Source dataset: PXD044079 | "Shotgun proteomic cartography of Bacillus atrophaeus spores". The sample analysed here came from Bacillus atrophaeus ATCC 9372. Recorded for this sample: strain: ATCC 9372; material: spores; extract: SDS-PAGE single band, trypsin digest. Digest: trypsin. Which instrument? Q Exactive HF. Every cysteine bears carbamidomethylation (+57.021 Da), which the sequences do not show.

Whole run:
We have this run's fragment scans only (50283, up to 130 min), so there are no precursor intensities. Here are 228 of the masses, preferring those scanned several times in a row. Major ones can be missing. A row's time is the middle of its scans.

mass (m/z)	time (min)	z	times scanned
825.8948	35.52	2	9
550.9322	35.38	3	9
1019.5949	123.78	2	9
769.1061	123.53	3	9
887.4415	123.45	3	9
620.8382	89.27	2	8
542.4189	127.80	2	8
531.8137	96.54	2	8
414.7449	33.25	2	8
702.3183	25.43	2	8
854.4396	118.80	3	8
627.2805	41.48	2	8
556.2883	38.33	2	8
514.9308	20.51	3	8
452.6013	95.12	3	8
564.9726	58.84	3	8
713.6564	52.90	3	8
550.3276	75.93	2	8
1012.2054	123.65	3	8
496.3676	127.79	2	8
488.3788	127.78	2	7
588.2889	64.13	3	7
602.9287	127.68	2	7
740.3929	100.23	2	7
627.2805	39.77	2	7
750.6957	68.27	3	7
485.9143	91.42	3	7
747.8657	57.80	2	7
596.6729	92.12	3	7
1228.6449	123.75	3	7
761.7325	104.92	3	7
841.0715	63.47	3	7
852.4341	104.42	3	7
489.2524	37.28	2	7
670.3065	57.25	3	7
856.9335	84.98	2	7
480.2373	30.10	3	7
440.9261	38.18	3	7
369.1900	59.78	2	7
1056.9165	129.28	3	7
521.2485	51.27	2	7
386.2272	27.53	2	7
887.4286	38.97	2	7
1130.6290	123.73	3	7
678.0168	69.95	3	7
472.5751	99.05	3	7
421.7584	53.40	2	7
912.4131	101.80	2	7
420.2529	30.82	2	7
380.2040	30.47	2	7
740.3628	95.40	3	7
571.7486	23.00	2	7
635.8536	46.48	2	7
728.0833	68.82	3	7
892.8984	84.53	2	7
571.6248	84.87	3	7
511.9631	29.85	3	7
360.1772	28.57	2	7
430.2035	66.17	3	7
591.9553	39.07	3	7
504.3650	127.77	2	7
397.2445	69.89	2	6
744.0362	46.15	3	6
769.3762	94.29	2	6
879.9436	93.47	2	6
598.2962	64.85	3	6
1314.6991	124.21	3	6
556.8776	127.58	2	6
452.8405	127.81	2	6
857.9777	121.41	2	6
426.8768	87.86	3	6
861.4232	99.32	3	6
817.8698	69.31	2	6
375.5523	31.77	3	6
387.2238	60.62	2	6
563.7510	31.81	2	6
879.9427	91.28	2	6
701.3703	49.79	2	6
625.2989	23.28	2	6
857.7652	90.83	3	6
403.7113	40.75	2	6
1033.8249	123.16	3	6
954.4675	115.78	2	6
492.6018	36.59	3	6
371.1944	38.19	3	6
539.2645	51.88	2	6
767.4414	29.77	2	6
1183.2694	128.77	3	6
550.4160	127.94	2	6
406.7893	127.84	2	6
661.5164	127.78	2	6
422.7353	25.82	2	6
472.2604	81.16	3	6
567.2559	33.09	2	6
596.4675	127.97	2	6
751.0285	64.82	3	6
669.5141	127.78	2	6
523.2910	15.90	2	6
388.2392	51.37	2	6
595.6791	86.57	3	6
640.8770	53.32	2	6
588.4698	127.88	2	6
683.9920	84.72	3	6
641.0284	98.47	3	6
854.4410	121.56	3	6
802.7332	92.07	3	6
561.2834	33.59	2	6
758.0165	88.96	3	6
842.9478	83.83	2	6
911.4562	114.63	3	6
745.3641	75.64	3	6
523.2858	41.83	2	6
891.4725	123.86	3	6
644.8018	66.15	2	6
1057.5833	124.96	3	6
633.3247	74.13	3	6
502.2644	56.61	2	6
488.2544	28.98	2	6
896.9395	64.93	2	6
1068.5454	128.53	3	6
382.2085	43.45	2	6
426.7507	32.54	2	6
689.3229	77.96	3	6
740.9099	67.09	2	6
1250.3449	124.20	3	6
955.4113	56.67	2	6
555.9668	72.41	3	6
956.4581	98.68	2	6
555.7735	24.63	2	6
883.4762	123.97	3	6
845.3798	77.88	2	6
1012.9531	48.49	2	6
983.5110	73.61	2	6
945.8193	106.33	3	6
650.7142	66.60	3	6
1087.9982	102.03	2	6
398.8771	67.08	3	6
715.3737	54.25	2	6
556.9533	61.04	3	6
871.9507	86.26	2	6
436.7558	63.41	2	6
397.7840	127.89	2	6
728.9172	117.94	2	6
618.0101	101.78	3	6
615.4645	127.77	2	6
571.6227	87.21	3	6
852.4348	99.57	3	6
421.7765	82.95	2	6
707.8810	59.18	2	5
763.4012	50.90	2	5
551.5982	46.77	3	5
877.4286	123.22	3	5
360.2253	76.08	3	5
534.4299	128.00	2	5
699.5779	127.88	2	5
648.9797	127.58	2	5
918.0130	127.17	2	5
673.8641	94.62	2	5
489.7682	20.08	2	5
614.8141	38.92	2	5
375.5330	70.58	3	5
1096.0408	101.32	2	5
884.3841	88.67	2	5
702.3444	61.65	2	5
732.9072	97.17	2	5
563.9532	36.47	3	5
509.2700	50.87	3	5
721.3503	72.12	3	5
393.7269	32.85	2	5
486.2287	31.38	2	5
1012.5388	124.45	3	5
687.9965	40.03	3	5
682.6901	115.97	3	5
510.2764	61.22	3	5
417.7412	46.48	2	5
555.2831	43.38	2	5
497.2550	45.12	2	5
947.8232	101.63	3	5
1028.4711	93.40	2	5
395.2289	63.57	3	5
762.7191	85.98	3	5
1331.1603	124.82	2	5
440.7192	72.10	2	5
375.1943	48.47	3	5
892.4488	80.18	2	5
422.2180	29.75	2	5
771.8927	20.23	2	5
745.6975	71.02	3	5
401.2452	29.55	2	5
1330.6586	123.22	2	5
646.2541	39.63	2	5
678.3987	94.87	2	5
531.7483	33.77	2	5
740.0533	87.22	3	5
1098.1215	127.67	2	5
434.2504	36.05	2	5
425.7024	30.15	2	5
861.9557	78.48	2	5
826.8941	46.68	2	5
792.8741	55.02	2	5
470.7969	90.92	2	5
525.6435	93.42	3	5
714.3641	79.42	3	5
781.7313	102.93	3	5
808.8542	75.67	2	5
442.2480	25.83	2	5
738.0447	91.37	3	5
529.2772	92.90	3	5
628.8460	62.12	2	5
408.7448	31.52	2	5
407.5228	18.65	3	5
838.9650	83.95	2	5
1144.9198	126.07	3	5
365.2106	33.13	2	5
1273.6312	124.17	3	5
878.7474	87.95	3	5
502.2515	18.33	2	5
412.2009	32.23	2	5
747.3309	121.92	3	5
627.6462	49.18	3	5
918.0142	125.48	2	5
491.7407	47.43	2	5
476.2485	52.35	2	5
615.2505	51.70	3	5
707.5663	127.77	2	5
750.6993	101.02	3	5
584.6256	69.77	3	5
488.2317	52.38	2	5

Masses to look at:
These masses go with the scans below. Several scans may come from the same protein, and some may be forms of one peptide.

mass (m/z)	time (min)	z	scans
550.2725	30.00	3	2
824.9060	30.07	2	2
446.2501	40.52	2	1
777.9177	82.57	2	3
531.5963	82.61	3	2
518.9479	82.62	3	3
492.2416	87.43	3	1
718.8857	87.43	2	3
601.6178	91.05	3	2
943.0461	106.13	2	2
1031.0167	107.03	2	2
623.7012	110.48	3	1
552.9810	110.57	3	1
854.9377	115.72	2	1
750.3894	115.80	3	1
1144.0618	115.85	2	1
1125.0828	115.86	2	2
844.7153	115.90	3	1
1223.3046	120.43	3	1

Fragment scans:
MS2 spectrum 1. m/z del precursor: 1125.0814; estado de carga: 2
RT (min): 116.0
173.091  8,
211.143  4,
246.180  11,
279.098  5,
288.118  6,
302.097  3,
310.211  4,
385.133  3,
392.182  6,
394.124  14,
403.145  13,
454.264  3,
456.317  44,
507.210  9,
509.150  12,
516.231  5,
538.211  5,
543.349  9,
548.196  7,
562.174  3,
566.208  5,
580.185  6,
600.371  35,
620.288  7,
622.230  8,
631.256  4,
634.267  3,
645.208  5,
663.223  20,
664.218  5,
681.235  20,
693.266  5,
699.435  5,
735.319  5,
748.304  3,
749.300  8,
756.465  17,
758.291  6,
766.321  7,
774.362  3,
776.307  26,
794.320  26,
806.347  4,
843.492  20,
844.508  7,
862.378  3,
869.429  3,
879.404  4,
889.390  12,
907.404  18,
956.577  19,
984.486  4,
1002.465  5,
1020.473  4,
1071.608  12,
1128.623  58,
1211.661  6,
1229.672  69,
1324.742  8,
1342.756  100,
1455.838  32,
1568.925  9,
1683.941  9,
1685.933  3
Suggested sequence: TADDYDLILTGDLSGVGSPIVK (99%)
Source protein: Stage V sporulation protein AD (BATR1942_09985, A0ABM5LYG5)
Peak annotations:
173.091  8 <b_2>,
211.143  4 <internal PI>,
246.180  11 <y_2>,
279.098  5 <internal DY>,
288.118  6 <b_3>,
302.097  3 <internal ADD>,
310.211  4 <internal PIV>,
385.133  3 <b_4-H2O>,
392.182  6 <internal YDL>,
394.124  14 <internal DDY>,
403.145  13 <b_4>,
454.264  3 <?>,
456.317  44 <y_4>,
507.210  9 <internal DYDL>,
509.150  12 <internal DDYD>,
516.231  5 <?>,
538.211  5 <a_5>,
543.349  9 <y_5>,
548.196  7 <b_5-H2O>,
562.174  3 <?>,
566.208  5 <b_5>,
580.185  6 <?>,
600.371  35 <y_6>,
620.288  7 <?>,
622.230  8 <?>,
631.256  4 <?>,
634.267  3 <?>,
645.208  5 <?>,
663.223  20 <b_6-H2O>,
664.218  5 <?>,
681.235  20 <b_6>,
693.266  5 <?>,
699.435  5 <y_7>,
735.319  5 <?>,
748.304  3 <?>,
749.300  8 <?>,
756.465  17 <y_8>,
758.291  6 <?>,
766.321  7 <a_7>,
774.362  3 <?>,
776.307  26 <b_7-H2O>,
794.320  26 <b_7>,
806.347  4 <?>,
843.492  20 <y_9>,
844.508  7 <?>,
862.378  3 <?>,
869.429  3 <?>,
879.404  4 <a_8>,
889.390  12 <b_8-H2O>,
907.404  18 <b_8>,
956.577  19 <y_10>,
984.486  4 <?>,
1002.465  5 <?>,
1020.473  4 <?>,
1071.608  12 <y_11>,
1128.623  58 <y_12>,
1211.661  6 <y_13-H2O>,
1229.672  69 <y_13>,
1324.742  8 <y_14-H2O>,
1342.756  100 <y_14>,
1455.838  32 <y_15>,
1568.925  9 <y_16>,
1683.941  9 <y_17>,
1685.933  3 <?>

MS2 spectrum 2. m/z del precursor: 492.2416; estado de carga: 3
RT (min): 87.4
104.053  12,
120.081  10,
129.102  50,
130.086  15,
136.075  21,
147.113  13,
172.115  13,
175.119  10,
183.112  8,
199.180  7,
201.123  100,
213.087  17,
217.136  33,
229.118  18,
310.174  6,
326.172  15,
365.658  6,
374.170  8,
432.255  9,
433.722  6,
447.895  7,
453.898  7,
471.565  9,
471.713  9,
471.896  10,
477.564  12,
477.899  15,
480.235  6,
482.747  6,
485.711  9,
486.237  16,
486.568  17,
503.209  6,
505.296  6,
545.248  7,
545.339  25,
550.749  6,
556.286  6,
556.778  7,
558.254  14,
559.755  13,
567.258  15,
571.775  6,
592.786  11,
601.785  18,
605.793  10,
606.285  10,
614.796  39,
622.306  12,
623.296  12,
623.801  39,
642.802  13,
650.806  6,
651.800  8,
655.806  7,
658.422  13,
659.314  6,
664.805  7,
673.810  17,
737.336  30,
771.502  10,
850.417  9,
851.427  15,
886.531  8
Suggested sequence: DLLKEEGFSLGTK with a calcium ion in place of two protons (+37.947 Da) (unlocalised) (40%) or something unlisted (60%)
Source protein: Stage V sporulation protein AD (BATR1942_09985, A0ABM5LYG5), if the peptide is right
Peak annotations:
104.053  12 <?>,
120.081  10 <immonium F>,
129.102  50 <y_1-H2O>,
130.086  15 <y_1-NH3>,
136.075  21 <?>,
147.113  13 <y_1>,
172.115  13 <?>,
175.119  10 <?>,
183.112  8 <?>,
199.180  7 <?>,
201.123  100 <a_2>,
213.087  17 <?>,
217.136  33 <?>,
229.118  18 <b_2>,
310.174  6 <?>,
326.172  15 <?>,
365.658  6 <?>,
374.170  8 <?>,
432.255  9 <?>,
433.722  6 <?>,
447.895  7 <?>,
453.898  7 <y_12+++>,
471.565  9 <?>,
471.713  9 <?>,
471.896  10 <?>,
477.564  12 <?>,
477.899  15 <?>,
480.235  6 <?>,
482.747  6 <?>,
485.711  9 <b_8++>,
486.237  16 <parent-H2O+++>,
486.568  17 <parent-NH3+++>,
503.209  6 <y_9++>,
505.296  6 <y_5>,
545.248  7 <?>,
545.339  25 <?>,
550.749  6 <?>,
556.286  6 <?>,
556.778  7 <?>,
558.254  14 <y_10-H2O++>,
559.755  13 <?>,
567.258  15 <y_10++>,
571.775  6 <?>,
592.786  11 <?>,
601.785  18 <?>,
605.793  10 <?>,
606.285  10 <?>,
614.796  39 <y_11-H2O++>,
622.306  12 <?>,
623.296  12 <?>,
623.801  39 <y_11++>,
642.802  13 <?>,
650.806  6 <?>,
651.800  8 <?>,
655.806  7 <b_12-H2O++>,
658.422  13 <?>,
659.314  6 <?>,
664.805  7 <b_12++>,
673.810  17 <?>,
737.336  30 <?>,
771.502  10 <?>,
850.417  9 <?>,
851.427  15 <?>,
886.531  8 <?>

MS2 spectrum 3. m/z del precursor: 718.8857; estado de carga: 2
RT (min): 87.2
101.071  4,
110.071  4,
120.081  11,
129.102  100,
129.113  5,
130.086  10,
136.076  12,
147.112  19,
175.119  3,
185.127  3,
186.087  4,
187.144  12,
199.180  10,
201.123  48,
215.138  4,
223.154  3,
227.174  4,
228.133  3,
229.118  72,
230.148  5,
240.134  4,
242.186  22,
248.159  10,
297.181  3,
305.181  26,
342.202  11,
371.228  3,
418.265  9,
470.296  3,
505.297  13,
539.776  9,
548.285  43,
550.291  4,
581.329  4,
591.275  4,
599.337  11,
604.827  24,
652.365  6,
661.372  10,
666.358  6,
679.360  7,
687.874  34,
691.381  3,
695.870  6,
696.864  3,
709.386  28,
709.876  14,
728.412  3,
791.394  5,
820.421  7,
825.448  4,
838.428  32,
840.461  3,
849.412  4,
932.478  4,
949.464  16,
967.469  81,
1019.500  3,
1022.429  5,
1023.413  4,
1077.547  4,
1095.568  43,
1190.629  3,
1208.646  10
Suggested sequence: DLLKEEGFSLGTK (99%)
Source protein: Stage V sporulation protein AD (BATR1942_09985, A0ABM5LYG5)
Peak annotations:
101.071  4 <?>,
110.071  4 <?>,
120.081  11 <immonium F>,
129.102  100 <y_1-H2O>,
129.113  5 <?>,
130.086  10 <y_1-NH3>,
136.076  12 <?>,
147.112  19 <y_1>,
175.119  3 <?>,
185.127  3 <?>,
186.087  4 <?>,
187.144  12 <?>,
199.180  10 <internal LL-CO>,
201.123  48 <a_2>,
215.138  4 <?>,
223.154  3 <?>,
227.174  4 <internal LL>,
228.133  3 <?>,
229.118  72 <b_2>,
230.148  5 <y_2-H2O>,
240.134  4 <?>,
242.186  22 <internal LK>,
248.159  10 <y_2>,
297.181  3 <?>,
305.181  26 <y_3>,
342.202  11 <b_3>,
371.228  3 <internal LKE>,
418.265  9 <y_4>,
470.296  3 <b_4>,
505.297  13 <y_5>,
539.776  9 <y_10-NH3++>,
548.285  43 <y_10++>,
550.291  4 <?>,
581.329  4 <b_5-H2O>,
591.275  4 <?>,
599.337  11 <b_5>,
604.827  24 <y_11++>,
652.365  6 <y_6>,
661.372  10 <y_12++>,
666.358  6 <?>,
679.360  7 <?>,
687.874  34 <?>,
691.381  3 <y_7-H2O>,
695.870  6 <?>,
696.864  3 <?>,
709.386  28 <y_7>,
709.876  14 <parent-H2O++>,
728.412  3 <?>,
791.394  5 <?>,
820.421  7 <y_8-H2O>,
825.448  4 <?>,
838.428  32 <y_8>,
840.461  3 <?>,
849.412  4 <?>,
932.478  4 <b_8>,
949.464  16 <y_9-H2O>,
967.469  81 <y_9>,
1019.500  3 <b_9>,
1022.429  5 <?>,
1023.413  4 <?>,
1077.547  4 <y_10-H2O>,
1095.568  43 <y_10>,
1190.629  3 <y_11-H2O>,
1208.646  10 <y_11>

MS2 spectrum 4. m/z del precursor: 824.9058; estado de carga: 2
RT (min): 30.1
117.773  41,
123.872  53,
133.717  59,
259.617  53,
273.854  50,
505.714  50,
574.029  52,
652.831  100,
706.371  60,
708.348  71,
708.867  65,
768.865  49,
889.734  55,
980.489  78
Suggested sequence: SEQPNIHHLTTESR (60%) or something unlisted (40%)
Source protein: N-acetylmuramic acid 6-phosphate etherase (murQ, A0ABN3ZH25), if the peptide is right
Peak annotations:
117.773  41 <?>,
123.872  53 <?>,
133.717  59 <?>,
259.617  53 <?>,
273.854  50 <?>,
505.714  50 <?>,
574.029  52 <?>,
652.831  100 <y_11++>,
706.371  60 <y_6>,
708.348  71 <y_12-NH3++>,
708.867  65 <?>,
768.865  49 <?>,
889.734  55 <?>,
980.489  78 <y_8>

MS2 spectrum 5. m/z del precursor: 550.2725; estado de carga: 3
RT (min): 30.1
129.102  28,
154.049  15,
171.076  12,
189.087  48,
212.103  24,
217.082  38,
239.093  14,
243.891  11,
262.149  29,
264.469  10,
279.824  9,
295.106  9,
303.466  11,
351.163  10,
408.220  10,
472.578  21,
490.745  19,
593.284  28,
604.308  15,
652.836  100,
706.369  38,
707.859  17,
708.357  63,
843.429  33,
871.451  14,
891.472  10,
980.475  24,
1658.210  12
Suggested sequence: SEQPNIHHLTTESR (99%)
Source protein: N-acetylmuramic acid 6-phosphate etherase (murQ, A0ABN3ZH25)
Peak annotations:
129.102  28 <?>,
154.049  15 <?>,
171.076  12 <?>,
189.087  48 <a_2>,
212.103  24 <internal PN>,
217.082  38 <b_2>,
239.093  14 <?>,
243.891  11 <?>,
262.149  29 <y_2>,
264.469  10 <?>,
279.824  9 <?>,
295.106  9 <?>,
303.466  11 <?>,
351.163  10 <?>,
408.220  10 <?>,
472.578  21 <?>,
490.745  19 <y_8++>,
593.284  28 <y_5>,
604.308  15 <y_10++>,
652.836  100 <y_11++>,
706.369  38 <y_6>,
707.859  17 <y_12-H2O++>,
708.357  63 <y_12-NH3++>,
843.429  33 <y_7>,
871.451  14 <?>,
891.472  10 <?>,
980.475  24 <y_8>,
1658.210  12 <?>

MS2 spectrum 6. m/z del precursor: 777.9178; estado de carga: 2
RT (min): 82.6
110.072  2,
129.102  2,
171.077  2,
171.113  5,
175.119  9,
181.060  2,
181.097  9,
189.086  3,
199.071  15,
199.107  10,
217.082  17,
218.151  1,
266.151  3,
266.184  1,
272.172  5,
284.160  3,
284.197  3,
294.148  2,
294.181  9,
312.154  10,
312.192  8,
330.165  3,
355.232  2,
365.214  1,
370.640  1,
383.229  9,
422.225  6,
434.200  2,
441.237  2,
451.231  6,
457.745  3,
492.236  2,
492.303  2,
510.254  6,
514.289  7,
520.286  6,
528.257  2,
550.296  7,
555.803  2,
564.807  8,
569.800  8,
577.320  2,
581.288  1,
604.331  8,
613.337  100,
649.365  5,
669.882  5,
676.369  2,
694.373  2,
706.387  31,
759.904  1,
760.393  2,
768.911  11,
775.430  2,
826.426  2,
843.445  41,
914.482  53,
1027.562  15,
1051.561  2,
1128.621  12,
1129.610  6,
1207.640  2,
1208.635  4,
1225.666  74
Suggested sequence: ESIPTIAHGVVFER (99%)
Source protein: Stage V sporulation protein AD (BATR1942_09985, A0ABM5LYG5)
Peak annotations:
110.072  2 <immonium H>,
129.102  2 <?>,
171.077  2 <?>,
171.113  5 <internal PT-CO>,
175.119  9 <y_1>,
181.060  2 <?>,
181.097  9 <internal PT-H2O>,
189.086  3 <a_2>,
199.071  15 <b_2-H2O>,
199.107  10 <internal PT>,
217.082  17 <b_2>,
218.151  1 <?>,
266.151  3 <?>,
266.184  1 <?>,
272.172  5 <?>,
284.160  3 <?>,
284.197  3 <?>,
294.148  2 <?>,
294.181  9 <internal IPT-H2O>,
312.154  10 <b_3-H2O>,
312.192  8 <internal IPT>,
330.165  3 <b_3>,
355.232  2 <?>,
365.214  1 <?>,
370.640  1 <?>,
383.229  9 <internal PTIA>,
422.225  6 <y_7++>,
434.200  2 <y_3-NH3>,
441.237  2 <?>,
451.231  6 <y_3>,
457.745  3 <y_8++>,
492.236  2 <?>,
492.303  2 <?>,
510.254  6 <b_5-H2O>,
514.289  7 <y_9++>,
520.286  6 <internal PTIAH>,
528.257  2 <?>,
550.296  7 <y_4>,
555.803  2 <y_10-H2O++>,
564.807  8 <y_10++>,
569.800  8 <?>,
577.320  2 <?>,
581.288  1 <?>,
604.331  8 <y_11-H2O++>,
613.337  100 <y_11++>,
649.365  5 <y_5>,
669.882  5 <y_12++>,
676.369  2 <?>,
694.373  2 <b_7-H2O>,
706.387  31 <y_6>,
759.904  1 <?>,
760.393  2 <?>,
768.911  11 <parent-H2O++>,
775.430  2 <?>,
826.426  2 <y_7-NH3>,
843.445  41 <y_7>,
914.482  53 <y_8>,
1027.562  15 <y_9>,
1051.561  2 <?>,
1128.621  12 <y_10>,
1129.610  6 <?>,
1207.640  2 <y_11-H2O>,
1208.635  4 <y_11-NH3>,
1225.666  74 <y_11>

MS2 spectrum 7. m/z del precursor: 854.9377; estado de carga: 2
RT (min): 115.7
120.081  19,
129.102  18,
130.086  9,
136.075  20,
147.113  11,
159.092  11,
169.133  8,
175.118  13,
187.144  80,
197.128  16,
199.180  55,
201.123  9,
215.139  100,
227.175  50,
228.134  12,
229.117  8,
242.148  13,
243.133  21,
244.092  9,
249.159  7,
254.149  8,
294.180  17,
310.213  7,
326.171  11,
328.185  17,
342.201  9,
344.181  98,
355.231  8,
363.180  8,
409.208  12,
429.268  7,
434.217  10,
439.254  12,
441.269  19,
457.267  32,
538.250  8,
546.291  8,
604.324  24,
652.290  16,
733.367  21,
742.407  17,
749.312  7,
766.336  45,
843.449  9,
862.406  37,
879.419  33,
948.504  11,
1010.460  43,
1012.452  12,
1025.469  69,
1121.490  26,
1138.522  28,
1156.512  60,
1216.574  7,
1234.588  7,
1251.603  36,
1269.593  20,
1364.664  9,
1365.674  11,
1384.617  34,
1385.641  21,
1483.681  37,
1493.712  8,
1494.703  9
Suggested sequence: TLEILQMINNEDFK as its M+1 isotope (99%)
Source protein: N-acetylmuramic acid 6-phosphate etherase (murQ, A0ABN3ZH25)
Peak annotations:
120.081  19 <immonium F>,
129.102  18 <y_1-H2O>,
130.086  9 <y_1-NH3>,
136.075  20 <?>,
147.113  11 <y_1>,
159.092  11 <?>,
169.133  8 <?>,
175.118  13 <?>,
187.144  80 <a_2>,
197.128  16 <b_2-H2O>,
199.180  55 <internal IL-CO>,
201.123  9 <?>,
215.139  100 <b_2>,
227.175  50 <internal IL>,
228.134  12 <internal IN>,
229.117  8 <?>,
242.148  13 <internal LQ>,
243.133  21 <internal LE>,
244.092  9 <internal NE>,
249.159  7 <?>,
254.149  8 <?>,
294.180  17 <y_2>,
310.213  7 <?>,
326.171  11 <b_3-H2O>,
328.185  17 <?>,
342.201  9 <?>,
344.181  98 <b_3>,
355.231  8 <internal ILQ>,
363.180  8 <?>,
409.208  12 <y_3>,
429.268  7 <a_4>,
434.217  10 <?>,
439.254  12 <b_4-H2O>,
441.269  19 <?>,
457.267  32 <b_4>,
538.250  8 <y_4>,
546.291  8 <?>,
604.324  24 <?>,
652.290  16 <y_5>,
733.367  21 <?>,
742.407  17 <?>,
749.312  7 <y_6-NH3>,
766.336  45 <y_6>,
843.449  9 <?>,
862.406  37 <?>,
879.419  33 <y_7>,
948.504  11 <?>,
1010.460  43 <y_8>,
1012.452  12 <?>,
1025.469  69 <?>,
1121.490  26 <y_9-NH3>,
1138.522  28 <y_9>,
1156.512  60 <?>,
1216.574  7 <?>,
1234.588  7 <?>,
1251.603  36 <y_10>,
1269.593  20 <?>,
1364.664  9 <?>,
1365.674  11 <?>,
1384.617  34 <?>,
1385.641  21 <?>,
1483.681  37 <?>,
1493.712  8 <?>,
1494.703  9 <?>

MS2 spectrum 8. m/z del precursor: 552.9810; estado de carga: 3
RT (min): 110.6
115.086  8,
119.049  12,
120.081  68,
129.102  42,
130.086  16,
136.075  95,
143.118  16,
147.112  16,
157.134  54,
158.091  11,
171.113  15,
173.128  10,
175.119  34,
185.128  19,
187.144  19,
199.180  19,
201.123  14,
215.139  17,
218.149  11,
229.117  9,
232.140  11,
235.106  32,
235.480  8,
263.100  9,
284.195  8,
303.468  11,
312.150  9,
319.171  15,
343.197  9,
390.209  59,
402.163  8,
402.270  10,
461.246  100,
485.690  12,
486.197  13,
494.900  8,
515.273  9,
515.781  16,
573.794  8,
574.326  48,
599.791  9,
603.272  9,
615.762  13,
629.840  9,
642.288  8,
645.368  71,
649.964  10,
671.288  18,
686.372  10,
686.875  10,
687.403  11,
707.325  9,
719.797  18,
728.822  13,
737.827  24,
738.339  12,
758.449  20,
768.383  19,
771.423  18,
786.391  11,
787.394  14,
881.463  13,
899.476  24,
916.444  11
Suggested sequence: IGLTANDTLIAIAASGR (99%)
Source protein: N-acetylmuramic acid 6-phosphate etherase (murQ, A0ABN3ZH25)
Peak annotations:
115.086  8 <?>,
119.049  12 <?>,
120.081  68 <?>,
129.102  42 <?>,
130.086  16 <?>,
136.075  95 <?>,
143.118  16 <a_2>,
147.112  16 <?>,
157.134  54 <?>,
158.091  11 <y_1-NH3>,
171.113  15 <b_2>,
173.128  10 <?>,
175.119  34 <y_1>,
185.128  19 <?>,
187.144  19 <?>,
199.180  19 <?>,
201.123  14 <?>,
215.139  17 <?>,
218.149  11 <?>,
229.117  9 <?>,
232.140  11 <y_2>,
235.106  32 <?>,
235.480  8 <?>,
263.100  9 <?>,
284.195  8 <b_3>,
303.468  11 <?>,
312.150  9 <?>,
319.171  15 <y_3>,
343.197  9 <internal GLTA>,
390.209  59 <y_4>,
402.163  8 <internal TAND>,
402.270  10 <?>,
461.246  100 <y_5>,
485.690  12 <?>,
486.197  13 <?>,
494.900  8 <?>,
515.273  9 <?>,
515.781  16 <?>,
573.794  8 <?>,
574.326  48 <y_6>,
599.791  9 <?>,
603.272  9 <?>,
615.762  13 <?>,
629.840  9 <?>,
642.288  8 <?>,
645.368  71 <y_7>,
649.964  10 <?>,
671.288  18 <?>,
686.372  10 <?>,
686.875  10 <?>,
687.403  11 <?>,
707.325  9 <?>,
719.797  18 <?>,
728.822  13 <?>,
737.827  24 <?>,
738.339  12 <?>,
758.449  20 <y_8>,
768.383  19 <b_8-H2O>,
771.423  18 <?>,
786.391  11 <b_8>,
787.394  14 <?>,
881.463  13 <b_9-H2O>,
899.476  24 <b_9>,
916.444  11 <?>

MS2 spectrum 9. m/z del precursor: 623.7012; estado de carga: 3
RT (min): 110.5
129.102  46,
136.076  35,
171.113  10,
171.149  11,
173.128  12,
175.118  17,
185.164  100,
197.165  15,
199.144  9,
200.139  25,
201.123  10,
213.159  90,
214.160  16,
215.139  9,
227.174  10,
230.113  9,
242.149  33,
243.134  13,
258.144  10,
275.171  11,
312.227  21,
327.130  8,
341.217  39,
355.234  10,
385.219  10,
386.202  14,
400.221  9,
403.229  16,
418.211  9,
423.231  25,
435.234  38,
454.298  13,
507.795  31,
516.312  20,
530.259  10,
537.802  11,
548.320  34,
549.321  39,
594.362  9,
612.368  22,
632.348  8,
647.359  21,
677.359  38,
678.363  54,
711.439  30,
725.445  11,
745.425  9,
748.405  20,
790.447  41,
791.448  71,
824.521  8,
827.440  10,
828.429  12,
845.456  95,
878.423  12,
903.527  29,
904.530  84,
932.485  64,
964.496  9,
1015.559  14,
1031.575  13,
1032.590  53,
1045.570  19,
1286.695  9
Suggested sequence: VLVVATGALLSPTMIQQK (99%)
Source protein: Stage V sporulation protein AD (BATR1942_09985, A0ABM5LYG5)
Peak annotations:
129.102  46 <y_1-H2O>,
136.076  35 <?>,
171.113  10 <?>,
171.149  11 <?>,
173.128  12 <?>,
175.118  17 <?>,
185.164  100 <a_2>,
197.165  15 <?>,
199.144  9 <?>,
200.139  25 <?>,
201.123  10 <?>,
213.159  90 <b_2>,
214.160  16 <b_2 iso1>,
215.139  9 <?>,
227.174  10 <?>,
230.113  9 <internal ATG>,
242.149  33 <internal GAL>,
243.134  13 <?>,
258.144  10 <y_2-NH3>,
275.171  11 <y_2>,
312.227  21 <b_3>,
327.130  8 <?>,
341.217  39 <?>,
355.234  10 <internal GALL>,
385.219  10 <y_3-H2O>,
386.202  14 <y_3-NH3>,
400.221  9 <?>,
403.229  16 <y_3>,
418.211  9 <?>,
423.231  25 <y_7++>,
435.234  38 <?>,
454.298  13 <?>,
507.795  31 <?>,
516.312  20 <y_4>,
530.259  10 <?>,
537.802  11 <?>,
548.320  34 <?>,
549.321  39 <?>,
594.362  9 <?>,
612.368  22 <?>,
632.348  8 <?>,
647.359  21 <y_5>,
677.359  38 <?>,
678.363  54 <?>,
711.439  30 <b_8>,
725.445  11 <?>,
745.425  9 <?>,
748.405  20 <y_6>,
790.447  41 <?>,
791.448  71 <?>,
824.521  8 <b_9>,
827.440  10 <y_7-H2O>,
828.429  12 <y_7-NH3>,
845.456  95 <y_7>,
878.423  12 <?>,
903.527  29 <?>,
904.530  84 <?>,
932.485  64 <y_8>,
964.496  9 <?>,
1015.559  14 <?>,
1031.575  13 <?>,
1032.590  53 <?>,
1045.570  19 <y_9>,
1286.695  9 <?>
Looks chimeric with: VLQLLELPYR [z=2] - y_1 175.118; b_3 341.217; y_3 435.234; y_4 548.320; y_5 677.359; y_6 790.447; y_7 903.527

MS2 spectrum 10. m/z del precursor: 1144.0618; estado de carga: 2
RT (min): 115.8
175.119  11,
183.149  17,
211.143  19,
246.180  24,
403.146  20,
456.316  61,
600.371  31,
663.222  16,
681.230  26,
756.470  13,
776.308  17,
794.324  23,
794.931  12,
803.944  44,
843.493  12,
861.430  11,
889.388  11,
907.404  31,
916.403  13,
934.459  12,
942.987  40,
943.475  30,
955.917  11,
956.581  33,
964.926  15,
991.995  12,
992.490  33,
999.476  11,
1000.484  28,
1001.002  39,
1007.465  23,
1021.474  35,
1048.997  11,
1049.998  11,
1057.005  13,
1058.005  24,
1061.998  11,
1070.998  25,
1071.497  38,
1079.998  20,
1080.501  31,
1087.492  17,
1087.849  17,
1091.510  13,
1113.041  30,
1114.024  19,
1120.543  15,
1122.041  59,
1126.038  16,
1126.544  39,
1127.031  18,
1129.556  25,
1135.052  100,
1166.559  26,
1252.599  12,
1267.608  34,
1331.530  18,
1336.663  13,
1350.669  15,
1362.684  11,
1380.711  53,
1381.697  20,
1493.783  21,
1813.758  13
Against scan 1, this peptide measures about 37.96 Da heavier. The peaks in common include scan 1's b_7, b_8, y_2, y_4, y_6, y_8, y_9 and y_10. Shifted by that mass: scan 1's y_12 to 1166.559, y_13 to 1267.608, y_14 to 1380.711, y_15 to 1493.783.
Suggested sequence: TADDYDLILTGDLSGVGSPIVK, carrying a potassium ion in place of a proton (+37.956 Da) at an undetermined site (90%)
Source protein: Stage V sporulation protein AD (BATR1942_09985, A0ABM5LYG5)
Peak annotations:
175.119  11 <?>,
183.149  17 <internal PI-CO>,
211.143  19 <internal PI>,
246.180  24 <y_2>,
403.146  20 <b_4>,
456.316  61 <y_4>,
600.371  31 <y_6>,
663.222  16 <b_6-H2O>,
681.230  26 <b_6>,
756.470  13 <y_8>,
776.308  17 <b_7-H2O>,
794.324  23 <b_7>,
794.931  12 <y_16-H2O++>,
803.944  44 <y_16++>,
843.493  12 <y_9>,
861.430  11 <?>,
889.388  11 <b_8-H2O>,
907.404  31 <b_8>,
916.403  13 <?>,
934.459  12 <y_18-NH3++>,
942.987  40 <y_18++>,
943.475  30 <?>,
955.917  11 <?>,
956.581  33 <y_10>,
964.926  15 <?>,
991.995  12 <y_19-NH3++>,
992.490  33 <?>,
999.476  11 <?>,
1000.484  28 <y_19++>,
1001.002  39 <?>,
1007.465  23 <?>,
1021.474  35 <?>,
1048.997  11 <y_20-H2O++>,
1049.998  11 <?>,
1057.005  13 <?>,
1058.005  24 <y_20++>,
1061.998  11 <?>,
1070.998  25 <?>,
1071.497  38 <?>,
1079.998  20 <?>,
1080.501  31 <?>,
1087.492  17 <?>,
1087.849  17 <?>,
1091.510  13 <?>,
1113.041  30 <?>,
1114.024  19 <?>,
1120.543  15 <?>,
1122.041  59 <?>,
1126.038  16 <?>,
1126.544  39 <?>,
1127.031  18 <?>,
1129.556  25 <?>,
1135.052  100 <parent-H2O++>,
1166.559  26 <y_12>,
1252.599  12 <?>,
1267.608  34 <y_13>,
1331.530  18 <b_12>,
1336.663  13 <?>,
1350.669  15 <?>,
1362.684  11 <y_14-H2O>,
1380.711  53 <y_14>,
1381.697  20 <?>,
1493.783  21 <y_15>,
1813.758  13 <b_18-H2O>

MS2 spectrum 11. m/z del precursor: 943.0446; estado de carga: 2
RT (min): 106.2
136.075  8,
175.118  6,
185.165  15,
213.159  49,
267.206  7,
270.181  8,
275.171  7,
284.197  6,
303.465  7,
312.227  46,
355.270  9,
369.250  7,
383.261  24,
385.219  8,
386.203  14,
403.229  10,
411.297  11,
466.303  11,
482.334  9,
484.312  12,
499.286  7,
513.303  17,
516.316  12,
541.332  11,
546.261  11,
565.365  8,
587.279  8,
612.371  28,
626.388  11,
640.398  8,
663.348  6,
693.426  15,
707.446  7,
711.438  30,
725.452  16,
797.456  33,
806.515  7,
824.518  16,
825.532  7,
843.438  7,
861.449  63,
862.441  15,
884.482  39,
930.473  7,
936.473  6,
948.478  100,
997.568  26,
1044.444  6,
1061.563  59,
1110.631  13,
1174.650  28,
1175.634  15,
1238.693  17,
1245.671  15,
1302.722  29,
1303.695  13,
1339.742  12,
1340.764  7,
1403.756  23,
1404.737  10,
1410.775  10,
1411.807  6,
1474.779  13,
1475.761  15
Compared with scan 9, the neutral mass is about 15.99 Da heavier. Shared peaks include scan 9's b_2, b_3, b_8, b_9, y_2, y_3 and y_4. Moved by the same mass: that scan's y_5 to 663.348, y_7 to 861.449, y_8 to 948.478, y_9 to 1061.563.
Suggested sequence: VLVVATGALLSPTM(ox)IQQK (99%)
Source protein: Stage V sporulation protein AD (BATR1942_09985, A0ABM5LYG5)
Peak annotations:
136.075  8 <?>,
175.118  6 <?>,
185.165  15 <a_2>,
213.159  49 <b_2>,
267.206  7 <?>,
270.181  8 <internal VVA>,
275.171  7 <y_2>,
284.197  6 <?>,
303.465  7 <?>,
312.227  46 <b_3>,
355.270  9 <?>,
369.250  7 <?>,
383.261  24 <?>,
385.219  8 <y_3-H2O>,
386.203  14 <y_3-NH3>,
403.229  10 <y_3>,
411.297  11 <b_4>,
466.303  11 <?>,
482.334  9 <b_5>,
484.312  12 <?>,
499.286  7 <y_4-NH3>,
513.303  17 <?>,
516.316  12 <y_4>,
541.332  11 <?>,
546.261  11 <?>,
565.365  8 <b_6-H2O>,
587.279  8 <?>,
612.371  28 <?>,
626.388  11 <?>,
640.398  8 <b_7>,
663.348  6 <y_5>,
693.426  15 <b_8-H2O>,
707.446  7 <?>,
711.438  30 <b_8>,
725.452  16 <?>,
797.456  33 <?>,
806.515  7 <b_9-H2O>,
824.518  16 <b_9>,
825.532  7 <?>,
843.438  7 <y_7-H2O>,
861.449  63 <y_7>,
862.441  15 <?>,
884.482  39 <y_8-CH4SO>,
930.473  7 <y_8-H2O>,
936.473  6 <?>,
948.478  100 <y_8>,
997.568  26 <y_9-CH4SO>,
1044.444  6 <?>,
1061.563  59 <y_9>,
1110.631  13 <?>,
1174.650  28 <y_10>,
1175.634  15 <?>,
1238.693  17 <?>,
1245.671  15 <y_11>,
1302.722  29 <y_12>,
1303.695  13 <?>,
1339.742  12 <?>,
1340.764  7 <?>,
1403.756  23 <y_13>,
1404.737  10 <?>,
1410.775  10 <?>,
1411.807  6 <?>,
1474.779  13 <y_14>,
1475.761  15 <?>

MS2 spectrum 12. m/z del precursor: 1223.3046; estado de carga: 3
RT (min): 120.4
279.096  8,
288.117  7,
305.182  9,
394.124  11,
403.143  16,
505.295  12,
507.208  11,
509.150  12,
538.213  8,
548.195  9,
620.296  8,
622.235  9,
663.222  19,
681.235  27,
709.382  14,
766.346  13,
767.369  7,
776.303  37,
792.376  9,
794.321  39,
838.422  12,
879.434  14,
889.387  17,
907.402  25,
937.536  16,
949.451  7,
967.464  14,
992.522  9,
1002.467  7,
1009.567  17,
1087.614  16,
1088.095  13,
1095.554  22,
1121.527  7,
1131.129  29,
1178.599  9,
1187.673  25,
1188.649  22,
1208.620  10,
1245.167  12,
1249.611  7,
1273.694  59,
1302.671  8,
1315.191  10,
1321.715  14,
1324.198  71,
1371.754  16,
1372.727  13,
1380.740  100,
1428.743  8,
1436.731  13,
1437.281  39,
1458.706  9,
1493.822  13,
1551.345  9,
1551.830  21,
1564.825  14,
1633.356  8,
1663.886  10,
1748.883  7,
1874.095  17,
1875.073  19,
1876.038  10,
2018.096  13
Suggested sequence: TADDYDLILTGDLSGVGSPIVKDLLKEEGFSLGTK as its M+1 isotope (99%)
Source protein: Stage V sporulation protein AD (BATR1942_09985, A0ABM5LYG5)
Peak annotations:
279.096  8 <internal DY>,
288.117  7 <b_3>,
305.182  9 <y_3>,
394.124  11 <internal DDY>,
403.143  16 <b_4>,
505.295  12 <y_5>,
507.208  11 <internal DYDL>,
509.150  12 <internal DDYD>,
538.213  8 <?>,
548.195  9 <b_5-H2O>,
620.296  8 <?>,
622.235  9 <?>,
663.222  19 <b_6-H2O>,
681.235  27 <b_6>,
709.382  14 <y_7>,
766.346  13 <?>,
767.369  7 <?>,
776.303  37 <b_7-H2O>,
792.376  9 <?>,
794.321  39 <b_7>,
838.422  12 <y_8>,
879.434  14 <?>,
889.387  17 <b_8-H2O>,
907.402  25 <b_8>,
937.536  16 <y_17++>,
949.451  7 <y_9-H2O>,
967.464  14 <y_9>,
992.522  9 <?>,
1002.467  7 <b_9-H2O>,
1009.567  17 <y_19++>,
1087.614  16 <y_21++>,
1088.095  13 <?>,
1095.554  22 <y_10>,
1121.527  7 <b_10>,
1131.129  29 <y_22++>,
1178.599  9 <?>,
1187.673  25 <y_23++>,
1188.649  22 <?>,
1208.620  10 <y_11>,
1245.167  12 <y_24++>,
1249.611  7 <?>,
1273.694  59 <y_25++>,
1302.671  8 <?>,
1315.191  10 <y_26-H2O++>,
1321.715  14 <y_12>,
1324.198  71 <y_26++>,
1371.754  16 <y_27-H2O++>,
1372.727  13 <?>,
1380.740  100 <y_27++>,
1428.743  8 <?>,
1436.731  13 <y_13>,
1437.281  39 <y_28++>,
1458.706  9 <?>,
1493.822  13 <y_29++>,
1551.345  9 <y_30++>,
1551.830  21 <?>,
1564.825  14 <y_14>,
1633.356  8 <?>,
1663.886  10 <y_15>,
1748.883  7 <?>,
1874.095  17 <y_17>,
1875.073  19 <?>,
1876.038  10 <?>,
2018.096  13 <y_19>

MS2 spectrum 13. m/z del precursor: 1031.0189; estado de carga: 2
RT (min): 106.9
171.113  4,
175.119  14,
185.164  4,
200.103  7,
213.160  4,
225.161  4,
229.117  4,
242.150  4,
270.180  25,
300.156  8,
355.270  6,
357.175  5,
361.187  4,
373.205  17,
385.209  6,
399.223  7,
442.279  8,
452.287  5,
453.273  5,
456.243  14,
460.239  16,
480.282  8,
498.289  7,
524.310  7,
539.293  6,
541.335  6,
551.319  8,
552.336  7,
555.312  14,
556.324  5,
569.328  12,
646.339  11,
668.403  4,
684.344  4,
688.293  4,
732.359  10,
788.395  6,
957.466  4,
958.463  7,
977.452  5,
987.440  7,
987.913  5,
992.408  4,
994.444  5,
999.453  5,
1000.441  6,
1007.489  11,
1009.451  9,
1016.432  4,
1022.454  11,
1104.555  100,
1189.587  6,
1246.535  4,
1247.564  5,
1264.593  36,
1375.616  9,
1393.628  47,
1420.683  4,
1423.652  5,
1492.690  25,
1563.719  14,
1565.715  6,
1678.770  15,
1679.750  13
Suggested sequence: LGVLDAVECPPTYSVSPEK (99%)
Source protein: N-acetylmuramic acid 6-phosphate etherase (murQ, A0ABN3ZH25)
Peak annotations:
171.113  4 <b_2>,
175.119  14 <?>,
185.164  4 <internal VL-CO>,
200.103  7 <?>,
213.160  4 <internal VL>,
225.161  4 <?>,
229.117  4 <internal LD>,
242.150  4 <?>,
270.180  25 <b_3>,
300.156  8 <internal LDA>,
355.270  6 <?>,
357.175  5 <?>,
361.187  4 <?>,
373.205  17 <y_3>,
385.209  6 <internal GVLD>,
399.223  7 <internal VLDA>,
442.279  8 <?>,
452.287  5 <?>,
453.273  5 <?>,
456.243  14 <?>,
460.239  16 <y_4>,
480.282  8 <b_5-H2O>,
498.289  7 <b_5>,
524.310  7 <?>,
539.293  6 <?>,
541.335  6 <a_6>,
551.319  8 <b_6-H2O>,
552.336  7 <?>,
555.312  14 <?>,
556.324  5 <?>,
569.328  12 <b_6>,
646.339  11 <y_6>,
668.403  4 <b_7>,
684.344  4 <?>,
688.293  4 <?>,
732.359  10 <?>,
788.395  6 <?>,
957.466  4 <b_9>,
958.463  7 <?>,
977.452  5 <?>,
987.440  7 <?>,
987.913  5 <?>,
992.408  4 <?>,
994.444  5 <?>,
999.453  5 <?>,
1000.441  6 <?>,
1007.489  11 <y_9>,
1009.451  9 <?>,
1016.432  4 <?>,
1022.454  11 <?>,
1104.555  100 <y_10>,
1189.587  6 <?>,
1246.535  4 <?>,
1247.564  5 <y_11-NH3>,
1264.593  36 <y_11>,
1375.616  9 <y_12-H2O>,
1393.628  47 <y_12>,
1420.683  4 <?>,
1423.652  5 <?>,
1492.690  25 <y_13>,
1563.719  14 <y_14>,
1565.715  6 <?>,
1678.770  15 <y_15>,
1679.750  13 <?>

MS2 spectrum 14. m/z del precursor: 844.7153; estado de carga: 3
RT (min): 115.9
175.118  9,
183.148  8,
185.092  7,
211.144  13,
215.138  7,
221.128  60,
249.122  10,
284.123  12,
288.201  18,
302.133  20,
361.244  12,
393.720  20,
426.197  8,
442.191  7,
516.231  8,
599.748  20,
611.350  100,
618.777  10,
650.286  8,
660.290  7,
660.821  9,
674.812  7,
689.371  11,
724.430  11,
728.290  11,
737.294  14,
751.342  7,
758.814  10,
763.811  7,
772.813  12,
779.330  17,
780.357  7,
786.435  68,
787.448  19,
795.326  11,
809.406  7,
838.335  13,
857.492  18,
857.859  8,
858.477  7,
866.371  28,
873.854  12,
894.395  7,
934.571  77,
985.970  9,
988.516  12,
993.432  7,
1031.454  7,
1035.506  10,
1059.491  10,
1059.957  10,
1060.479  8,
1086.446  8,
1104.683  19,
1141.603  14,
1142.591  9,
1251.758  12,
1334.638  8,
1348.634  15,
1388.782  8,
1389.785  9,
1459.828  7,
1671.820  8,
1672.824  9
Suggested sequence: VSDLGITDPFDMGSAMAPAAADTIK, carrying a calcium ion in place of two protons (+37.947 Da) at an undetermined site (40%) or something unlisted (60%)
Source protein: Stage V sporulation protein AD (BATR1942_09985, A0ABM5LYG5), if the peptide is right
Peak annotations:
175.118  9 <?>,
183.148  8 <?>,
185.092  7 <?>,
211.144  13 <?>,
215.138  7 <?>,
221.128  60 <?>,
249.122  10 <?>,
284.123  12 <b_3-H2O>,
288.201  18 <?>,
302.133  20 <b_3>,
361.244  12 <y_3>,
393.720  20 <y_8++>,
426.197  8 <internal PAAAD>,
442.191  7 <?>,
516.231  8 <?>,
599.748  20 <?>,
611.350  100 <?>,
618.777  10 <?>,
650.286  8 <?>,
660.290  7 <?>,
660.821  9 <?>,
674.812  7 <?>,
689.371  11 <?>,
724.430  11 <?>,
728.290  11 <?>,
737.294  14 <?>,
751.342  7 <?>,
758.814  10 <?>,
763.811  7 <?>,
772.813  12 <?>,
779.330  17 <?>,
780.357  7 <?>,
786.435  68 <y_8>,
787.448  19 <?>,
795.326  11 <?>,
809.406  7 <?>,
838.335  13 <?>,
857.492  18 <?>,
857.859  8 <y_17-NH3++>,
858.477  7 <?>,
866.371  28 <y_17++>,
873.854  12 <?>,
894.395  7 <?>,
934.571  77 <?>,
985.970  9 <?>,
988.516  12 <y_10>,
993.432  7 <?>,
1031.454  7 <?>,
1035.506  10 <?>,
1059.491  10 <?>,
1059.957  10 <?>,
1060.479  8 <?>,
1086.446  8 <?>,
1104.683  19 <?>,
1141.603  14 <?>,
1142.591  9 <?>,
1251.758  12 <?>,
1334.638  8 <y_14>,
1348.634  15 <?>,
1388.782  8 <?>,
1389.785  9 <?>,
1459.828  7 <?>,
1671.820  8 <?>,
1672.824  9 <?>

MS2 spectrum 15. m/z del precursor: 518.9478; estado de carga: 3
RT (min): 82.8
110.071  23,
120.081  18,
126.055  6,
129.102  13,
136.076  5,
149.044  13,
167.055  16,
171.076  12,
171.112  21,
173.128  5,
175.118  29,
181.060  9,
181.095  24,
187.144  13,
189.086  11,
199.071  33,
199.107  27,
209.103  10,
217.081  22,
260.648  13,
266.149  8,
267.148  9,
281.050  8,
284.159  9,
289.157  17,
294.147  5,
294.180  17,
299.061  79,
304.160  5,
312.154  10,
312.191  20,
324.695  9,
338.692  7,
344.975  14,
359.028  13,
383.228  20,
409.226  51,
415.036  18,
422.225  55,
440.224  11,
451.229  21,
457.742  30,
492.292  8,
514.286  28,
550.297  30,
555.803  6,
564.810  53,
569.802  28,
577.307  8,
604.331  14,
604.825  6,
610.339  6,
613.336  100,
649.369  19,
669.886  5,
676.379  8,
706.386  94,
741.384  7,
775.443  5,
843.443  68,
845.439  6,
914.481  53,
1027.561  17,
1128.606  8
Same neutral mass as scan 6, in a different charge state and at about the same time. The peaks in common include scan 6's y_7++, y_8, y_8++, y_9, y_9++, y_10, y_10++ and y_11++.
Suggested sequence: ESIPTIAHGVVFER (99%)
Source protein: Stage V sporulation protein AD (BATR1942_09985, A0ABM5LYG5)
Peak annotations:
110.071  23 <immonium H>,
120.081  18 <immonium F>,
126.055  6 <?>,
129.102  13 <?>,
136.076  5 <?>,
149.044  13 <?>,
167.055  16 <?>,
171.076  12 <?>,
171.112  21 <internal PT-CO>,
173.128  5 <?>,
175.118  29 <y_1>,
181.060  9 <?>,
181.095  24 <internal PT-H2O>,
187.144  13 <?>,
189.086  11 <a_2>,
199.071  33 <b_2-H2O>,
199.107  27 <internal PT>,
209.103  10 <internal AH>,
217.081  22 <b_2>,
260.648  13 <?>,
266.149  8 <?>,
267.148  9 <?>,
281.050  8 <?>,
284.159  9 <?>,
289.157  17 <?>,
294.147  5 <?>,
294.180  17 <internal IPT-H2O>,
299.061  79 <?>,
304.160  5 <y_2>,
312.154  10 <b_3-H2O>,
312.191  20 <internal IPT>,
324.695  9 <?>,
338.692  7 <?>,
344.975  14 <?>,
359.028  13 <?>,
383.228  20 <internal PTIA>,
409.226  51 <y_11+++>,
415.036  18 <?>,
422.225  55 <y_7++>,
440.224  11 <?>,
451.229  21 <y_3>,
457.742  30 <y_8++>,
492.292  8 <?>,
514.286  28 <y_9++>,
550.297  30 <y_4>,
555.803  6 <y_10-H2O++>,
564.810  53 <y_10++>,
569.802  28 <?>,
577.307  8 <internal PTIAHG>,
604.331  14 <y_11-H2O++>,
604.825  6 <y_11-NH3++>,
610.339  6 <?>,
613.336  100 <y_11++>,
649.369  19 <y_5>,
669.886  5 <?>,
676.379  8 <?>,
706.386  94 <y_6>,
741.384  7 <?>,
775.443  5 <?>,
843.443  68 <y_7>,
845.439  6 <?>,
914.481  53 <y_8>,
1027.561  17 <y_9>,
1128.606  8 <y_10>

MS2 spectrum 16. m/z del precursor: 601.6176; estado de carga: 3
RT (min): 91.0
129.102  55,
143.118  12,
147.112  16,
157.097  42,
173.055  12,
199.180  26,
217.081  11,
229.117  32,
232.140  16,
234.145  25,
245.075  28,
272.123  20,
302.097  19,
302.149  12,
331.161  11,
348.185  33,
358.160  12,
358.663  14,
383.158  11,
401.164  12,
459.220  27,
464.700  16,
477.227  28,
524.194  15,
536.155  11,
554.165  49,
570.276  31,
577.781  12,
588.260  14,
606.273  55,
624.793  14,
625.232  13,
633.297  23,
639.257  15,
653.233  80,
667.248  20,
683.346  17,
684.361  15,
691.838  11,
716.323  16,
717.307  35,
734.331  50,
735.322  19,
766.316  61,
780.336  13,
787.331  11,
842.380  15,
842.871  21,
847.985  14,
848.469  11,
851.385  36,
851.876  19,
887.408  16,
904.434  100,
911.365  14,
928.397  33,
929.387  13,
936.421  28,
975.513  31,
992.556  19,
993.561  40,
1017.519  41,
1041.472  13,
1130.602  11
Suggested sequence: not identified

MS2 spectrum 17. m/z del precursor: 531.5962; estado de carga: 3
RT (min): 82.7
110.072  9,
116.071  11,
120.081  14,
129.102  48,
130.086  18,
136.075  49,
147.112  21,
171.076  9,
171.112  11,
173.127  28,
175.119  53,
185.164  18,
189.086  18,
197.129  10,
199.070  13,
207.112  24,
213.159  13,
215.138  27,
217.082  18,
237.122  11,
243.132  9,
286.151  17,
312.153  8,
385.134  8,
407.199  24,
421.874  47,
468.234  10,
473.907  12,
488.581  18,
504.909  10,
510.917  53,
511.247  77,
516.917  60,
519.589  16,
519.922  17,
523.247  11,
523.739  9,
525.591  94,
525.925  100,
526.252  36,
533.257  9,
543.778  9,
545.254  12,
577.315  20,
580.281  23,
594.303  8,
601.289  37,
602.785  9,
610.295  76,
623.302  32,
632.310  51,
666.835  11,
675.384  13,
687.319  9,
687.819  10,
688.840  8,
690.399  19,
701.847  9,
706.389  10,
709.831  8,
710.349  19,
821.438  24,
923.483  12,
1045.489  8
Suggested sequence: ESIPTIAHGVVFER and a calcium ion in place of two protons (+37.947 Da), position not fixed by the fragments (35%) or something unlisted (65%)
Source protein: Stage V sporulation protein AD (BATR1942_09985, A0ABM5LYG5), if the peptide is right
Peak annotations:
110.072  9 <immonium H>,
116.071  11 <?>,
120.081  14 <immonium F>,
129.102  48 <?>,
130.086  18 <?>,
136.075  49 <?>,
147.112  21 <?>,
171.076  9 <?>,
171.112  11 <?>,
173.127  28 <?>,
175.119  53 <y_1>,
185.164  18 <?>,
189.086  18 <a_2>,
197.129  10 <?>,
199.070  13 <b_2-H2O>,
207.112  24 <?>,
213.159  13 <?>,
215.138  27 <?>,
217.082  18 <b_2>,
237.122  11 <?>,
243.132  9 <?>,
286.151  17 <?>,
312.153  8 <b_3-H2O>,
385.134  8 <?>,
407.199  24 <?>,
421.874  47 <y_11+++>,
468.234  10 <?>,
473.907  12 <?>,
488.581  18 <y_13+++>,
504.909  10 <?>,
510.917  53 <?>,
511.247  77 <?>,
516.917  60 <?>,
519.589  16 <?>,
519.922  17 <?>,
523.247  11 <?>,
523.739  9 <?>,
525.591  94 <parent-H2O+++>,
525.925  100 <parent-NH3+++>,
526.252  36 <?>,
533.257  9 <y_9++>,
543.778  9 <?>,
545.254  12 <?>,
577.315  20 <?>,
580.281  23 <?>,
594.303  8 <?>,
601.289  37 <?>,
602.785  9 <?>,
610.295  76 <?>,
623.302  32 <y_11-H2O++>,
632.310  51 <y_11++>,
666.835  11 <?>,
675.384  13 <?>,
687.319  9 <y_5>,
687.819  10 <?>,
688.840  8 <?>,
690.399  19 <?>,
701.847  9 <?>,
706.389  10 <?>,
709.831  8 <b_13++>,
710.349  19 <?>,
821.438  24 <?>,
923.483  12 <?>,
1045.489  8 <?>

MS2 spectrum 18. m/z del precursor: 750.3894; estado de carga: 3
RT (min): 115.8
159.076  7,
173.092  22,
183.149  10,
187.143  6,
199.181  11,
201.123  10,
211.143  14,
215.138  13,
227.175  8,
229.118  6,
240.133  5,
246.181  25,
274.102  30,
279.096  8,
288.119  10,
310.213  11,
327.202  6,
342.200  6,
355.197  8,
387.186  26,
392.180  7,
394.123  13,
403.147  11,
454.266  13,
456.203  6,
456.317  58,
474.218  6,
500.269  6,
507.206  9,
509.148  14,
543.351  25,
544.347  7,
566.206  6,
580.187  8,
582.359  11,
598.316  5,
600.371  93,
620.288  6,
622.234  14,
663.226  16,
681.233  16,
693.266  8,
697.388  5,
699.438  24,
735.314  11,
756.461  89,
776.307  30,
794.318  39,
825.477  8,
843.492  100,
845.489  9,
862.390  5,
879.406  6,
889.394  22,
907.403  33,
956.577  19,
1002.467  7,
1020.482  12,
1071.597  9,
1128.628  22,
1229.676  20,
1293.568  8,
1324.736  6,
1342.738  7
Same neutral mass as scan 1, at another charge and at about the same time. Recurring here: that scan's y_7, y_8, y_9, y_10, y_11, y_12, y_13 and y_14.
Suggested sequence: TADDYDLILTGDLSGVGSPIVK (99%)
Source protein: Stage V sporulation protein AD (BATR1942_09985, A0ABM5LYG5)
Peak annotations:
159.076  7 <internal TG>,
173.092  22 <b_2>,
183.149  10 <internal PI-CO>,
187.143  6 <internal LT-CO>,
199.181  11 <internal LI-CO>,
201.123  10 <internal LS>,
211.143  14 <internal PI>,
215.138  13 <internal LT>,
227.175  8 <internal LI>,
229.118  6 <internal DL>,
240.133  5 <?>,
246.181  25 <y_2>,
274.102  30 <internal TGD>,
279.096  8 <internal DY>,
288.119  10 <b_3>,
310.213  11 <internal PIV>,
327.202  6 <?>,
342.200  6 <internal DLI>,
355.197  8 <internal GSPI>,
387.186  26 <internal LTGD>,
392.180  7 <internal YDL>,
394.123  13 <internal DDY>,
403.147  11 <b_4>,
454.266  13 <?>,
456.203  6 <?>,
456.317  58 <y_4>,
474.218  6 <?>,
500.269  6 <?>,
507.206  9 <internal DYDL>,
509.148  14 <internal DDYD>,
543.351  25 <y_5>,
544.347  7 <?>,
566.206  6 <b_5>,
580.187  8 <?>,
582.359  11 <y_6-H2O>,
598.316  5 <?>,
600.371  93 <y_6>,
620.288  6 <?>,
622.234  14 <?>,
663.226  16 <b_6-H2O>,
681.233  16 <b_6>,
693.266  8 <?>,
697.388  5 <?>,
699.438  24 <y_7>,
735.314  11 <?>,
756.461  89 <y_8>,
776.307  30 <b_7-H2O>,
794.318  39 <b_7>,
825.477  8 <y_9-H2O>,
843.492  100 <y_9>,
845.489  9 <?>,
862.390  5 <?>,
879.406  6 <a_8>,
889.394  22 <b_8-H2O>,
907.403  33 <b_8>,
956.577  19 <y_10>,
1002.467  7 <b_9-H2O>,
1020.482  12 <b_9>,
1071.597  9 <y_11>,
1128.628  22 <y_12>,
1229.676  20 <y_13>,
1293.568  8 <b_12>,
1324.736  6 <y_14-H2O>,
1342.738  7 <y_14>

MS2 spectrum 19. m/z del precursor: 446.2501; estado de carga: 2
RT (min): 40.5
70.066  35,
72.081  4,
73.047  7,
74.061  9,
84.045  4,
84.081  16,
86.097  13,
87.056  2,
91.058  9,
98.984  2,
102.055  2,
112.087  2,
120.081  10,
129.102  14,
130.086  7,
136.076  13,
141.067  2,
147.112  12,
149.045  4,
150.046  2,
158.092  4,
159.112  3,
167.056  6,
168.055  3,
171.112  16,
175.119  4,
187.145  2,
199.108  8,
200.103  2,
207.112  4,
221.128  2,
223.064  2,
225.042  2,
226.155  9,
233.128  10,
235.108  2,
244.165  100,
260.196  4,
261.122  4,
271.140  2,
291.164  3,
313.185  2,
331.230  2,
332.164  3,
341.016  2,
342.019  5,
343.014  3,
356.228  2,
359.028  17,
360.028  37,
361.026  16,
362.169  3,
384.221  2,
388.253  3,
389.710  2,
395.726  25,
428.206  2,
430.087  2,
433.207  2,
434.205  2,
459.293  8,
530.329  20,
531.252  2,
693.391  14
Suggested sequence: TPYAAGALK (99%)
Source protein: N-acetylmuramic acid 6-phosphate etherase (murQ, A0ABN3ZH25)
Peak annotations:
70.066  35 <immonium P>,
72.081  4 <?>,
73.047  7 <?>,
74.061  9 <a_1>,
84.045  4 <?>,
84.081  16 <immonium K-NH3>,
86.097  13 <immonium L/I>,
87.056  2 <?>,
91.058  9 <?>,
98.984  2 <?>,
102.055  2 <?>,
112.087  2 <?>,
120.081  10 <?>,
129.102  14 <y_1-H2O>,
130.086  7 <y_1-NH3>,
136.076  13 <immonium Y>,
141.067  2 <?>,
147.112  12 <y_1>,
149.045  4 <?>,
150.046  2 <?>,
158.092  4 <?>,
159.112  3 <?>,
167.056  6 <?>,
168.055  3 <?>,
171.112  16 <a_2>,
175.119  4 <?>,
187.145  2 <?>,
199.108  8 <b_2>,
200.103  2 <internal AAG>,
207.112  4 <?>,
221.128  2 <?>,
223.064  2 <?>,
225.042  2 <?>,
226.155  9 <?>,
233.128  10 <?>,
235.108  2 <?>,
244.165  100 <?>,
260.196  4 <y_2>,
261.122  4 <?>,
271.140  2 <internal AAGA>,
291.164  3 <?>,
313.185  2 <internal AGAL>,
331.230  2 <y_3>,
332.164  3 <?>,
341.016  2 <?>,
342.019  5 <?>,
343.014  3 <?>,
356.228  2 <?>,
359.028  17 <?>,
360.028  37 <?>,
361.026  16 <?>,
362.169  3 <b_3>,
384.221  2 <?>,
388.253  3 <y_4>,
389.710  2 <?>,
395.726  25 <y_8++>,
428.206  2 <?>,
430.087  2 <?>,
433.207  2 <b_4>,
434.205  2 <?>,
459.293  8 <y_5>,
530.329  20 <y_6>,
531.252  2 <internal PYAAGA>,
693.391  14 <y_7>

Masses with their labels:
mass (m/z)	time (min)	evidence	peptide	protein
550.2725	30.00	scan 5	SEQPNIHHLTTESR	murQ
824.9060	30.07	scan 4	SEQPNIHHLTTESR (uncertain)	murQ, if the peptide is right
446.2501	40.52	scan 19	TPYAAGALK	murQ
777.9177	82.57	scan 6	ESIPTIAHGVVFER	Stage V sporulation protein AD (A0ABM5LYG5)
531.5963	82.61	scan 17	ESIPTIAHGVVFER and a calcium ion in place of two protons (+37.947 Da), position not fixed by the fragments (only a guess)	Stage V sporulation protein AD (A0ABM5LYG5), if the peptide is right
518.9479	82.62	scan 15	ESIPTIAHGVVFER	Stage V sporulation protein AD (A0ABM5LYG5)
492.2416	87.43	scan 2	DLLKEEGFSLGTK and a calcium ion in place of two protons (+37.947 Da), position not fixed by the fragments (only a guess)	Stage V sporulation protein AD (A0ABM5LYG5), if the peptide is right
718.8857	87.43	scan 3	DLLKEEGFSLGTK	Stage V sporulation protein AD (A0ABM5LYG5)
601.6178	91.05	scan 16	unlabelled	-
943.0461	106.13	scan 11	VLVVATGALLSPTM(ox)IQQK	Stage V sporulation protein AD (A0ABM5LYG5)
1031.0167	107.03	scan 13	LGVLDAVECPPTYSVSPEK	murQ
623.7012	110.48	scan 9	VLVVATGALLSPTMIQQK	Stage V sporulation protein AD (A0ABM5LYG5)
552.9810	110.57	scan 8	IGLTANDTLIAIAASGR	murQ
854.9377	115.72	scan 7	TLEILQMINNEDFK as its M+1 isotope	murQ
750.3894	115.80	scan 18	TADDYDLILTGDLSGVGSPIVK	Stage V sporulation protein AD (A0ABM5LYG5)
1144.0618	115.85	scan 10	TADDYDLILTGDLSGVGSPIVK, carrying a potassium ion in place of a proton (+37.956 Da) at an undetermined site	Stage V sporulation protein AD (A0ABM5LYG5)
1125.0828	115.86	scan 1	TADDYDLILTGDLSGVGSPIVK	Stage V sporulation protein AD (A0ABM5LYG5)
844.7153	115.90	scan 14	VSDLGITDPFDMGSAMAPAAADTIK, carrying a calcium ion in place of two protons (+37.947 Da) at an undetermined site (only a guess)	Stage V sporulation protein AD (A0ABM5LYG5), if the peptide is right
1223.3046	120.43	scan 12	TADDYDLILTGDLSGVGSPIVKDLLKEEGFSLGTK as its M+1 isotope	Stage V sporulation protein AD (A0ABM5LYG5)

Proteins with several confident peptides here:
- Scans 1, 3, 6, 9, 10, 11, 12, 15 and 18: 5 peptides of Stage V sporulation protein AD (BATR1942_09985, A0ABM5LYG5). These scans cover residues 223-257 and 302-333 of its 338 residues. Scans 2, 14 and 17 may belong here too.
- Scans 5, 7, 8, 13 and 19: 5 peptides of N-acetylmuramic acid 6-phosphate etherase (murQ, A0ABN3ZH25). These scans cover residues 2-15, 27-40, 80-98 and 131-156 of its 305 residues. Scan 4 may belong here too.